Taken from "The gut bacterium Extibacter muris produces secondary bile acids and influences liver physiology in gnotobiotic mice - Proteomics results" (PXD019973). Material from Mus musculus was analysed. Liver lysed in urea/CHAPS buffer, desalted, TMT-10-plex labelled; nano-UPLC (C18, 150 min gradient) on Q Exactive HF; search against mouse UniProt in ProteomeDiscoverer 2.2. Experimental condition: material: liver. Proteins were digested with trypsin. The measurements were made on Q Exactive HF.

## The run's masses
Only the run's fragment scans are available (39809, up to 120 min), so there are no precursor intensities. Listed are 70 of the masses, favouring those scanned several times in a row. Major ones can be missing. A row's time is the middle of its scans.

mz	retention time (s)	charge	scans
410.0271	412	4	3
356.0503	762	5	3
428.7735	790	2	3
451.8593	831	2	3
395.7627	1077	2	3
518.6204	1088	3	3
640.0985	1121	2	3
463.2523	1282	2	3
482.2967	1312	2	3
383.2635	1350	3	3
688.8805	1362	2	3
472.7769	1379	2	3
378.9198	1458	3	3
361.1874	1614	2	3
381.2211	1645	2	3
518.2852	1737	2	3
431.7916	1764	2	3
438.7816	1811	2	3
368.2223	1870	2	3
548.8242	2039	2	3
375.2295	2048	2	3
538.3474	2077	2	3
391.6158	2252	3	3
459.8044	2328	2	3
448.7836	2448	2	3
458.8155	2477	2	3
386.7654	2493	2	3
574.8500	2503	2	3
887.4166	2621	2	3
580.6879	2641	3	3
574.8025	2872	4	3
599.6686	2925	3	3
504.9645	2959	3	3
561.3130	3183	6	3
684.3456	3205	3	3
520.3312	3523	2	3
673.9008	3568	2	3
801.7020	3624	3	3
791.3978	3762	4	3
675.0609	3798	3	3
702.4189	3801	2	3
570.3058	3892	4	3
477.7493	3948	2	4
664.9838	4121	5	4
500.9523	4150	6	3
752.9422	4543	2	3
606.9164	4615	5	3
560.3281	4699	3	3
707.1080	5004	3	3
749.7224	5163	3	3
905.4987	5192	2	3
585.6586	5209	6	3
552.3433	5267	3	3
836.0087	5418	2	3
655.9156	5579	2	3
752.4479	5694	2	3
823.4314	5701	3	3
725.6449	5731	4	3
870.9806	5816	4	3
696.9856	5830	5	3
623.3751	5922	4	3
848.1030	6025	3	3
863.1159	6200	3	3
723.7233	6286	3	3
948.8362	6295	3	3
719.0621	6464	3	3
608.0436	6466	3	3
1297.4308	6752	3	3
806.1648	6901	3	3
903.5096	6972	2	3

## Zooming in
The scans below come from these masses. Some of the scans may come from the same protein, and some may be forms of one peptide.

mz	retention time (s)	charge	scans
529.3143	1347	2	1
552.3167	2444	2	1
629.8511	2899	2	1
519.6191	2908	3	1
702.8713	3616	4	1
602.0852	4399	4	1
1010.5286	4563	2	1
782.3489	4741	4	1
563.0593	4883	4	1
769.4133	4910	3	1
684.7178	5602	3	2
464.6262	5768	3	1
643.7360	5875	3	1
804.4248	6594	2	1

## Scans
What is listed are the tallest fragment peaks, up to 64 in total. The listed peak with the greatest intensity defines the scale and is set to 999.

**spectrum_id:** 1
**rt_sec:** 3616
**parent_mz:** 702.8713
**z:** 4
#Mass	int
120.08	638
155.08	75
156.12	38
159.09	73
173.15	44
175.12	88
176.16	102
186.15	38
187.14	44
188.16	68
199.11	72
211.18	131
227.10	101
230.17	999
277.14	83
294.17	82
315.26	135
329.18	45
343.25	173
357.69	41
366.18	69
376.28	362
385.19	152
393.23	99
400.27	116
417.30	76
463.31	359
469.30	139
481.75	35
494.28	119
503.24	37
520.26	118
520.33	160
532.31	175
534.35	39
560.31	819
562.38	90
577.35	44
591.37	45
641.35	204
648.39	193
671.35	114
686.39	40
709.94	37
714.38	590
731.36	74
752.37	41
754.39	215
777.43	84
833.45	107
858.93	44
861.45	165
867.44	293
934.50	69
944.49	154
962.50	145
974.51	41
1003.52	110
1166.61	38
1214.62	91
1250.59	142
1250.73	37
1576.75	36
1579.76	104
Fragment assignments:
- F immonium, 120.08
- int PG, 155.08
- int PE-CO, 199.11
- int PE, 227.10
- intact tag, 230.17
- int HR, 294.17
- a_1, 315.26
- b_1, 343.25
- y_1, 376.28
- b_2, 400.27
- y_2, 463.31
- int PEHR, 520.26
- a_3, 532.31
- y_3, 534.35
- b_3, 560.31
- y_4, 591.37
- y_5, 648.39
- a_5, 686.39
- b_5, 714.38
- int PEHRPN, 731.36
- y_12^2, 754.39
- y_6, 777.43
- a_6, 833.45
- y_14-NH3^2, 858.93
- b_6, 861.45
- y_14^2, 867.44
- a_7, 934.50
- b_7-H2O, 944.49
- b_7, 962.50
- y_16^2, 974.51
- y_8, 1003.52
- y_10, 1214.62
Candidate peptides: {"[TMT6plex]-LGC[Carbamidomethyl]PGFTLPEHRPNPEEGGASK[TMT6plex]": 0.99}
Protein: Glutamate--cysteine ligase catalytic subunit (Gclc, P97494)

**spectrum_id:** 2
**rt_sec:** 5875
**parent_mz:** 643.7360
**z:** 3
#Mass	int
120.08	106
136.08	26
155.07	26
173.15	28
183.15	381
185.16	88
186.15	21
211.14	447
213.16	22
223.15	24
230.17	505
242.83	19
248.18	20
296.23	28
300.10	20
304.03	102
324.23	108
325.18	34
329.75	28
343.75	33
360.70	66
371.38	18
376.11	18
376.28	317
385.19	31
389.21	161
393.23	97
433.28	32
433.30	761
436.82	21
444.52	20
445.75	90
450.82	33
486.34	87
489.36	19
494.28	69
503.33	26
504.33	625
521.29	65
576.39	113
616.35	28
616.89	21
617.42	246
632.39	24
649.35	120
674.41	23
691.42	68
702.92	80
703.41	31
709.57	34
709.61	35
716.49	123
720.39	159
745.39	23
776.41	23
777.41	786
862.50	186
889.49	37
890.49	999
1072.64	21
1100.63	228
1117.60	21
Fragment assignments:
- Y immonium, 136.08
- int LP-CO, 183.15
- int IV-CO, 185.16
- int LP, 211.14
- int IV, 213.16
- intact tag, 230.17
- int LPL, 324.23
- y_1, 376.28
- b_1, 393.23
- y_2, 433.30
- y_3, 504.33
- b_2, 521.29
- y_4, 617.42
- b_3, 649.35
- y_5, 716.49
- b_4, 720.39
- b_5, 777.41
- a_6, 862.50
- b_6, 890.49
- a_8, 1072.64
- b_8, 1100.63
Candidate peptides: {"[TMT6plex]-YQQAGLPLIVLAGK[TMT6plex]": 0.99}
Protein: Cytoplasmic aconitate hydratase (Aco1, P28271)

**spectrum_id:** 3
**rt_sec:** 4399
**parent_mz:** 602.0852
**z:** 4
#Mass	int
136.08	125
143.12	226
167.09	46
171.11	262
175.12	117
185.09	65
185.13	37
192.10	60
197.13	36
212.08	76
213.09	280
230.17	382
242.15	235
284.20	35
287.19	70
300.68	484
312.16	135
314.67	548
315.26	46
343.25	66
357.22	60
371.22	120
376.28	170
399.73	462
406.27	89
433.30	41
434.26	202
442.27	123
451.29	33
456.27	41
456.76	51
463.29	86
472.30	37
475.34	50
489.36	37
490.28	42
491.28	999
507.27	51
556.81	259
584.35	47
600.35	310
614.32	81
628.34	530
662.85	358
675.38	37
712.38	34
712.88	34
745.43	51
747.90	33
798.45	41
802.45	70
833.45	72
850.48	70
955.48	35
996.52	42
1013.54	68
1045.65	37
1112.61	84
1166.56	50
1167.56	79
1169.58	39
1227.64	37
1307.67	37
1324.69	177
Fragment assignments:
- Y immonium, 136.08
- int IG-CO, 143.12
- int IG, 171.11
- y_1, 175.12
- int PD-CO, 185.09
- int IA, 185.13
- int VP, 197.13
- int PD, 213.09
- intact tag, 230.17
- int GIA, 242.15
- int IGI, 284.20
- b_1, 287.19
- int VPD, 312.16
- b_4^2, 314.67
- b_5^2, 371.22
- b_6^2, 399.73
- a_2, 406.27
- b_2, 434.26
- b_7^2, 456.27
- a_3, 463.29
- b_3, 491.28
- y_6^2, 507.27
- y_7^2, 556.81
- a_4, 600.35
- y_8^2, 614.32
- b_4, 628.34
- y_9^2, 662.85
- y_3-NH3, 675.38
- y_10^2, 712.38
- y_10^2 13C, 712.88
- y_4-H2O, 745.43
- y_11^2, 747.90
- b_6, 798.45
- y_5-NH3, 833.45
- y_5, 850.48
- y_6-NH3, 996.52
- y_6, 1013.54
- y_7, 1112.61
- y_8, 1227.64
- y_9-NH3, 1307.67
- y_9, 1324.69
Candidate peptides: {"[TMT6plex]-GFGHIGIAVPDVYSAC[Carbamidomethyl]K[TMT6plex]R": 0.99}
Protein: Lactoylglutathione lyase (Glo1, Q9CPU0)

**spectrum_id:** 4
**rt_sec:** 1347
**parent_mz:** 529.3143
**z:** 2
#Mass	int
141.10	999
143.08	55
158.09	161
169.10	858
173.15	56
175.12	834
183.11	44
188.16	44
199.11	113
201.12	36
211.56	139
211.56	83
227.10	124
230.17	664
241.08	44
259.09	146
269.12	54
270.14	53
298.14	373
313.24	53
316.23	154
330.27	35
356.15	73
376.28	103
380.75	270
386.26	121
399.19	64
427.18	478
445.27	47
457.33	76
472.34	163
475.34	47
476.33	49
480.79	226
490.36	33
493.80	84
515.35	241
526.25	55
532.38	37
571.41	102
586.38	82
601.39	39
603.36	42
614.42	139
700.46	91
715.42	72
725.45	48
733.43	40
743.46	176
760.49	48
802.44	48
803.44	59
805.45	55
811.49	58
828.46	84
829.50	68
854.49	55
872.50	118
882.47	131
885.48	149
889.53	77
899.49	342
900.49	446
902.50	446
Fragment assignments:
- y_1-NH3, 158.09
- y_1, 175.12
- intact tag, 230.17
- b_3, 356.15
- a_4, 399.19
- b_4, 427.18
- y_2-NH3, 515.35
- b_5, 526.25
- y_2, 532.38
- y_3-NH3, 614.42
Candidate peptides: {"[Acetyl]-PTDAVK[TMT6plex]R": 0.45}
Protein: Anthrax toxin receptor-like (Antxrl, A0A2I3BPI1), if the peptide is right

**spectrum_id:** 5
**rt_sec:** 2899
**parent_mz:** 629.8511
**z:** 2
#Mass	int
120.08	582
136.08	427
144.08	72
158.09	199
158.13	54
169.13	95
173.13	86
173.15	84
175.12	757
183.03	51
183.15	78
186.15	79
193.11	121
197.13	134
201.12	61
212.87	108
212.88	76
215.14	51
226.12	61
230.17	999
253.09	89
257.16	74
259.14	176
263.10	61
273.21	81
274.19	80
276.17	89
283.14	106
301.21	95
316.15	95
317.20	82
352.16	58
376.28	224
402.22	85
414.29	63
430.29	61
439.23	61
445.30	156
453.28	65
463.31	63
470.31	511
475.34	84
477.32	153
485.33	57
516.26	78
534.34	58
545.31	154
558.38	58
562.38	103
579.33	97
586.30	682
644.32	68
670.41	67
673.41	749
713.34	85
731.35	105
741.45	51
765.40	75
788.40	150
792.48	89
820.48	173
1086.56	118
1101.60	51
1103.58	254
Fragment assignments:
- F immonium, 120.08
- Y immonium, 136.08
- y_1-NH3, 158.09
- int SL-CO, 173.13
- y_1, 175.12
- int SL, 201.12
- intact tag, 230.17
- y_2-NH3, 259.14
- int DF, 263.10
- y_2, 276.17
- int SLD, 316.15
- y_3, 439.23
- b_2, 445.30
- b_3, 558.38
- y_4, 586.30
- b_4, 673.41
- a_5, 792.48
- b_5, 820.48
Candidate peptides: {"K[TMT6plex]SLDFYTR": 0.70, "[TMT6plex]-KSLDFYTR": 0.15}
Protein: Lactoylglutathione lyase (Glo1, Q9CPU0)

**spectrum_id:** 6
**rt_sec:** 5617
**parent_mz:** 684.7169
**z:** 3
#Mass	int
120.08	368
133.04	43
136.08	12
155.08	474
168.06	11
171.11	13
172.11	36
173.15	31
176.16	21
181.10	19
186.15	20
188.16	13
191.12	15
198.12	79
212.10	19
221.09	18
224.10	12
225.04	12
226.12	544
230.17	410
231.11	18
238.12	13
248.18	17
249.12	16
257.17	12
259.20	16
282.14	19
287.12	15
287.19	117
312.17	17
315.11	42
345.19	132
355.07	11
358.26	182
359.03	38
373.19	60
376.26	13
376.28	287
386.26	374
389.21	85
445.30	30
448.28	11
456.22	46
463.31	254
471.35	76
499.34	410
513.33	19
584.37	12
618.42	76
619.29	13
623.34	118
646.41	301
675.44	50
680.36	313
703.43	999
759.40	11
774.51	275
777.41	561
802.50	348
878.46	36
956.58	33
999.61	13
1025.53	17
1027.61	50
Fragment assignments:
- F immonium, 120.08
- C(cam) immonium, 133.04
- int PG, 155.08
- int PGA, 226.12
- intact tag, 230.17
- int FT-H2O, 231.11
- int FT, 249.12
- a_1, 259.20
- b_1, 287.19
- y_3^2, 312.17
- int PGC[Carbamidomethyl], 315.11
- a_2, 358.26
- int PGAF, 373.19
- y_1, 376.28
- b_2, 386.26
- y_5^2, 389.21
- y_2-H2O, 445.30
- y_2, 463.31
- a_3, 471.35
- b_3, 499.34
- a_4, 618.42
- y_3, 623.34
- b_4, 646.41
- a_5, 675.44
- y_4, 680.36
- b_5, 703.43
- y_5-H2O, 759.40
- a_6, 774.51
- y_5, 777.41
- b_6, 802.50
- y_6, 878.46
- b_8, 956.58
- a_9, 999.61
- y_7, 1025.53
- b_9, 1027.61
Candidate peptides: {"[TMT6plex]-GVLFGVPGAFTPGC[Carbamidomethyl]SK[TMT6plex]": 0.99}
Protein: Peroxiredoxin-5, mitochondrial (Prdx5, P99029)

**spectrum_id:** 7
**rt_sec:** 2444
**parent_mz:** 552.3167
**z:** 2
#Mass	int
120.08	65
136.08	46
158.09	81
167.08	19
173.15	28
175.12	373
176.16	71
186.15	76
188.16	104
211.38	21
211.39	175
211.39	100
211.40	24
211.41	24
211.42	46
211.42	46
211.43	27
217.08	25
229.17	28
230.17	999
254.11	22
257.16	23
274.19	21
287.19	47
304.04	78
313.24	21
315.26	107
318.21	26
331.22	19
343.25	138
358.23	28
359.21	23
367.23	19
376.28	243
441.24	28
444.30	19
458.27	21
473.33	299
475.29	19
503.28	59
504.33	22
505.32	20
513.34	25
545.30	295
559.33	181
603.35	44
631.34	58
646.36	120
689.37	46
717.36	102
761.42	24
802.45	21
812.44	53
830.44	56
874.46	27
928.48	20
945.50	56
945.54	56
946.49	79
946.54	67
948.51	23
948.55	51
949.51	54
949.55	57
Fragment assignments:
- y_1-NH3, 158.09
- y_1, 175.12
- intact tag, 230.17
- y_2-NH3, 257.16
- y_2, 274.19
- a_1, 315.26
- b_1, 343.25
- y_4-NH3, 441.24
- b_2, 444.30
- y_4, 458.27
- y_5, 545.30
- b_3, 559.33
- b_4, 646.36
- a_6, 802.45
- b_6-H2O, 812.44
- b_6, 830.44
Candidate peptides: {"[TMT6plex]-ITDSPSVR": 0.98}
Protein: Ankyrin-1 (Ank1, Q02357)

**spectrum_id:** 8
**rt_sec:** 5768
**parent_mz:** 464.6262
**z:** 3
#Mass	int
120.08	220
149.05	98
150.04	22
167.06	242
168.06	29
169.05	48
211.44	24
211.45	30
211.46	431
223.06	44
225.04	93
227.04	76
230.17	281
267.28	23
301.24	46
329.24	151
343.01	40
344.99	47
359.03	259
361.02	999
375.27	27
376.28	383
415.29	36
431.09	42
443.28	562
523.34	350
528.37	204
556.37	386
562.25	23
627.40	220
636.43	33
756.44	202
Fragment assignments:
- F immonium, 120.08
- intact tag, 230.17
- a_1, 301.24
- b_1, 329.24
- y_1, 376.28
- a_2, 415.29
- b_2, 443.28
- y_2, 523.34
- a_3, 528.37
- b_3, 556.37
- b_4, 627.40
- y_3, 636.43
- b_5, 756.44
Candidate peptides: {"[TMT6plex]-VNLAELFK[TMT6plex]": 0.99}
Protein: Peroxiredoxin-5, mitochondrial (Prdx5, P99029)

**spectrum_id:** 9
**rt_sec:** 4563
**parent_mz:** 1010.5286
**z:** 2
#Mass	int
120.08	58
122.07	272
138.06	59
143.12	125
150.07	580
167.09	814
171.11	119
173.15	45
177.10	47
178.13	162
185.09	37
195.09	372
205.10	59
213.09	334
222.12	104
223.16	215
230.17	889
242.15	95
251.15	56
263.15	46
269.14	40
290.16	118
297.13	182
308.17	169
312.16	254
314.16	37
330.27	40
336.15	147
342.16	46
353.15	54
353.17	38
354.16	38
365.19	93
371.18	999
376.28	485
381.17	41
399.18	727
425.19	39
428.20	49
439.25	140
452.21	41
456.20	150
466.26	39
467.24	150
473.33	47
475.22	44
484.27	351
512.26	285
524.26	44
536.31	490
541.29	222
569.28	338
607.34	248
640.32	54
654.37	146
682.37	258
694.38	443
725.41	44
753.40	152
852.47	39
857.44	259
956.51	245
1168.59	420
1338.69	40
Fragment assignments:
- F immonium, 120.08
- a_2, 177.10
- b_2, 205.10
- intact tag, 230.17
- int GIA, 242.15
- int GHI, 308.17
- int VPD, 312.16
- int FGH, 342.16
- int GHIG, 365.19
- a_4, 371.18
- y_1, 376.28
- b_4-H2O, 381.17
- b_4, 399.18
- b_10-H2O^2, 466.26
- int PDVY, 475.22
- a_5, 484.27
- b_5, 512.26
- y_2, 536.31
- a_6, 541.29
- b_6, 569.28
- y_3, 607.34
- a_7, 654.37
- b_7, 682.37
- y_4, 694.38
- a_8, 725.41
- b_8, 753.40
- b_9, 852.47
- y_5, 857.44
- y_6, 956.51
- y_8, 1168.59
- y_10, 1338.69
Candidate peptides: {"GFGHIGIAVPDVYSAC[Carbamidomethyl]K[TMT6plex]": 0.99}
Protein: Lactoylglutathione lyase (Glo1, Q9CPU0)

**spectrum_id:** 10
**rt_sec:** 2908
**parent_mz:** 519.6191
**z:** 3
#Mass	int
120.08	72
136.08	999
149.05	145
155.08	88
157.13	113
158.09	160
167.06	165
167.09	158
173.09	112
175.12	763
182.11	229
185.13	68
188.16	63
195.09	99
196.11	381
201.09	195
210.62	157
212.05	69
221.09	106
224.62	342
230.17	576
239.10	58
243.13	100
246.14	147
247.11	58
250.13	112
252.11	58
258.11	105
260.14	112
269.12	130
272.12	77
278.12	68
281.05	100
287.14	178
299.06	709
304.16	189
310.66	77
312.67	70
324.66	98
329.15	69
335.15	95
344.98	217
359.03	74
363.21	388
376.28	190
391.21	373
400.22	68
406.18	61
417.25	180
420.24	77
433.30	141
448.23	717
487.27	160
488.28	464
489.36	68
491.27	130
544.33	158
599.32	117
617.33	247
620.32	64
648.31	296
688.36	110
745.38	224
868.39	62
Fragment assignments: none made
Candidate peptides: unassigned

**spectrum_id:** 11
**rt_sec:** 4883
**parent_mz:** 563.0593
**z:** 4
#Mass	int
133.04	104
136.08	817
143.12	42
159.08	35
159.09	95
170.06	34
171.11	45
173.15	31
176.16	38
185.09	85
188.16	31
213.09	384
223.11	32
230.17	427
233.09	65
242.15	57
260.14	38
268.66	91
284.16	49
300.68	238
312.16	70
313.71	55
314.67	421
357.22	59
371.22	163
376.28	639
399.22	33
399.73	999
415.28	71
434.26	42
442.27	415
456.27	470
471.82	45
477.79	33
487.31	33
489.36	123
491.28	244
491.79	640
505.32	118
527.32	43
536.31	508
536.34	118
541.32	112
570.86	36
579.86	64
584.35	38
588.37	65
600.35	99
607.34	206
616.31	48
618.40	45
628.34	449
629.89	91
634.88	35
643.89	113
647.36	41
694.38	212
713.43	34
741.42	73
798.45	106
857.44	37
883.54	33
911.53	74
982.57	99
Relative to scan 9, the neutral mass is about 229.17 Da heavier. Shared peaks include scan 9's y_1, y_2, y_3, y_4 and y_5. Shifted by that mass: that scan's b_2 to 434.26, b_4 to 628.34, b_5 to 741.42, b_6 to 798.45, b_7 to 911.53.
Fragment assignments:
- C(cam) immonium, 133.04
- Y immonium, 136.08
- int IG-CO, 143.12
- int SA, 159.08
- int IG, 171.11
- int PD-CO, 185.09
- int PD, 213.09
- intact tag, 230.17
- int GIA, 242.15
- y_2-NH3^2, 260.14
- y_2^2, 268.66
- int VPD, 312.16
- b_4^2, 314.67
- b_5^2, 371.22
- y_1, 376.28
- b_6^2, 399.73
- b_2, 434.26
- b_7^2, 456.27
- b_3, 491.28
- b_8^2, 491.79
- y_2, 536.31
- b_9^2, 541.32
- a_4, 600.35
- y_3, 607.34
- b_4, 628.34
- b_11^2, 647.36
- y_4, 694.38
- a_5, 713.43
- b_5, 741.42
- b_6, 798.45
- y_5, 857.44
- a_7, 883.54
- b_7, 911.53
- b_8, 982.57
Candidate peptides: {"[TMT6plex]-GFGHIGIAVPDVYSAC[Carbamidomethyl]K[TMT6plex]": 0.99}
Protein: Lactoylglutathione lyase (Glo1, Q9CPU0)

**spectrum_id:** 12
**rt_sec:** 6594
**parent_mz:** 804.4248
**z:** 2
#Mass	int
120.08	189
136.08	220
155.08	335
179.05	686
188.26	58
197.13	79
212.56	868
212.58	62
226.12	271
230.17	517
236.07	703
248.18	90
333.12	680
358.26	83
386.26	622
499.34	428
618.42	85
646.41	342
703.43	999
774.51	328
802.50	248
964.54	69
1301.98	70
Against scan 6, this peptide measures about 444.29 Da lighter. Recurring here: that scan's b_2, b_3, b_4, b_5 and b_6. Moved by the same mass: that scan's y_3 to 179.05 (y_1 here), y_4 to 236.07 (y_2 here), y_5 to 333.12 (y_3 here).
Fragment assignments:
- F immonium, 120.08
- int PG, 155.08
- y_1, 179.05
- int VP, 197.13
- int PGA, 226.12
- intact tag, 230.17
- y_2, 236.07
- y_3, 333.12
- a_2, 358.26
- b_2, 386.26
- b_3, 499.34
- a_4, 618.42
- b_4, 646.41
- b_5, 703.43
- a_6, 774.51
- b_6, 802.50
Candidate peptides: {"[TMT6plex]-GVLFGVPGAFTPGC[Carbamidomethyl]": 0.99}
Protein: Peroxiredoxin-5, mitochondrial (Prdx5, P99029)

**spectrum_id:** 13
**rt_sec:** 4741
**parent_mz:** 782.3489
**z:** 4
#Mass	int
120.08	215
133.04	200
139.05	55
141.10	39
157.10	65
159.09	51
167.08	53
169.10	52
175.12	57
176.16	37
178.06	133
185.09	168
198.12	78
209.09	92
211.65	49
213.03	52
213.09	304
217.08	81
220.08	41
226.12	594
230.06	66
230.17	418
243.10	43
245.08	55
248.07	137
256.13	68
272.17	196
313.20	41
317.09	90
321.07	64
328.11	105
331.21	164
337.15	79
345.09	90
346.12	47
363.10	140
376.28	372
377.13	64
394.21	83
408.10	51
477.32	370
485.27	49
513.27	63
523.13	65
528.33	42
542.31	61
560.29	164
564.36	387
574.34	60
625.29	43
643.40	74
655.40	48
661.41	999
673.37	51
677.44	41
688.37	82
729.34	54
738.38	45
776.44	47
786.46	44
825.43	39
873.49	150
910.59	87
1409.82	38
Fragment assignments:
- F immonium, 120.08
- C(cam) immonium, 133.04
- intact tag, 230.17
- b_2, 243.10
- int PAS, 256.13
- int DPD, 328.11
- y_4^2, 331.21
- int C[Carbamidomethyl]SD-H2O, 345.09
- int TDE, 346.12
- int C[Carbamidomethyl]SD, 363.10
- y_1, 376.28
- int PQPA, 394.21
- int SC[Carbamidomethyl]C[Carbamidomethyl], 408.10
- y_2, 477.32
- int PASSGL, 513.27
- int C[Carbamidomethyl]C[Carbamidomethyl]SD, 523.13
- y_3, 564.36
- y_4-H2O, 643.40
- y_4, 661.41
- y_5, 776.44
- y_6, 873.49
Candidate peptides: {"[Acetyl]-AEPQPASSGLTDETAFSC[Carbamidomethyl]C[Carbamidomethyl]SDPDPSTK[TMT6plex]": 0.90}
Protein: Lactoylglutathione lyase (Glo1, Q9CPU0)

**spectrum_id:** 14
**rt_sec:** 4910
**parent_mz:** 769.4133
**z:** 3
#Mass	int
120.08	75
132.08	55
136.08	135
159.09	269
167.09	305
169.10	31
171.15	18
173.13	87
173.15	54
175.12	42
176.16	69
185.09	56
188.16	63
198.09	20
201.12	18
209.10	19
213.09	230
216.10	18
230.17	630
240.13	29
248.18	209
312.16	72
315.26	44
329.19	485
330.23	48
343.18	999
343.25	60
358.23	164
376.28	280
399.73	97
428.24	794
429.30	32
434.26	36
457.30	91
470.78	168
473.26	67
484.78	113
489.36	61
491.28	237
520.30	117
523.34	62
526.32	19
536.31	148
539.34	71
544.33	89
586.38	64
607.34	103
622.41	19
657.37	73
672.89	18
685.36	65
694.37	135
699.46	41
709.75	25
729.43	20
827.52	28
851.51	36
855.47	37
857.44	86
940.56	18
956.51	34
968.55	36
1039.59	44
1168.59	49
Compared with scan 11, the neutral mass is about 57.01 Da heavier. Recurring here: scan 11's b_2, b_3, y_1, y_2, y_3, y_4 and y_5. Moved by the same mass, divided by the ion's charge: that scan's b_4 to 685.36, b_4^2 to 343.18, b_5^2 to 399.73, b_6 to 855.47, b_6^2 to 428.24.
Fragment assignments:
- F immonium, 120.08
- Y immonium, 136.08
- int PD-CO, 185.09
- int PD, 213.09
- intact tag, 230.17
- int VPD, 312.16
- b_4^2, 343.18
- y_1, 376.28
- b_5^2, 399.73
- b_6^2, 428.24
- b_2, 434.26
- b_7^2, 484.78
- b_3, 491.28
- b_8^2, 520.30
- y_2, 536.31
- y_3, 607.34
- a_4, 657.37
- b_4, 685.36
- y_4, 694.37
- b_6, 855.47
- y_5, 857.44
- a_7, 940.56
- y_6, 956.51
- b_7, 968.55
- b_8, 1039.59
- y_8, 1168.59
Candidate peptides: {"[TMT6plex]-GFGH[Carbamidomethyl]IGIAVPDVYSAC[Carbamidomethyl]K[TMT6plex]": 0.90}
Protein: Lactoylglutathione lyase (Glo1, Q9CPU0)

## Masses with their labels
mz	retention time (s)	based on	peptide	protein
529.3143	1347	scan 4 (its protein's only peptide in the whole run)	[Acetyl]-PTDAVK[TMT6plex]R (only a guess)	Antxrl, if the peptide is right (rests on one peptide)
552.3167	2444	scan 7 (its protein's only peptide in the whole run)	[TMT6plex]-ITDSPSVR	Ank1 (rests on one peptide)
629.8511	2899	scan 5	K[TMT6plex]SLDFYTR (site uncertain)	Glo1
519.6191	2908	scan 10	unknown	-
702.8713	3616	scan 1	[TMT6plex]-LGC[Carbamidomethyl]PGFTLPEHRPNPEEGGASK[TMT6plex]	Gclc
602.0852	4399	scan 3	[TMT6plex]-GFGHIGIAVPDVYSAC[Carbamidomethyl]K[TMT6plex]R	Glo1
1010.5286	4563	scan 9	GFGHIGIAVPDVYSAC[Carbamidomethyl]K[TMT6plex]	Glo1
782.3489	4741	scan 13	[Acetyl]-AEPQPASSGLTDETAFSC[Carbamidomethyl]C[Carbamidomethyl]SDPDPSTK[TMT6plex]	Glo1
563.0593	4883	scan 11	[TMT6plex]-GFGHIGIAVPDVYSAC[Carbamidomethyl]K[TMT6plex]	Glo1
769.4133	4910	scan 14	[TMT6plex]-GFGH[Carbamidomethyl]IGIAVPDVYSAC[Carbamidomethyl]K[TMT6plex]	Glo1
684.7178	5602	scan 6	[TMT6plex]-GVLFGVPGAFTPGC[Carbamidomethyl]SK[TMT6plex]	Prdx5
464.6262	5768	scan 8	[TMT6plex]-VNLAELFK[TMT6plex]	Prdx5
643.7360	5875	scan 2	[TMT6plex]-YQQAGLPLIVLAGK[TMT6plex]	Aco1
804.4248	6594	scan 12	[TMT6plex]-GVLFGVPGAFTPGC[Carbamidomethyl]	Prdx5

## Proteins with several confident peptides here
- Scans 3, 5, 9, 11, 13 and 14: 4 peptides of Lactoylglutathione lyase (Glo1, Q9CPU0). These scans cover residues 2-28, 44-51 and 124-141 of its 184 residues.
- Scans 6, 8 and 12: 3 peptides of Peroxiredoxin-5, mitochondrial (Prdx5, P99029). These scans cover residues 72-79 and 83-98 of its 210 residues.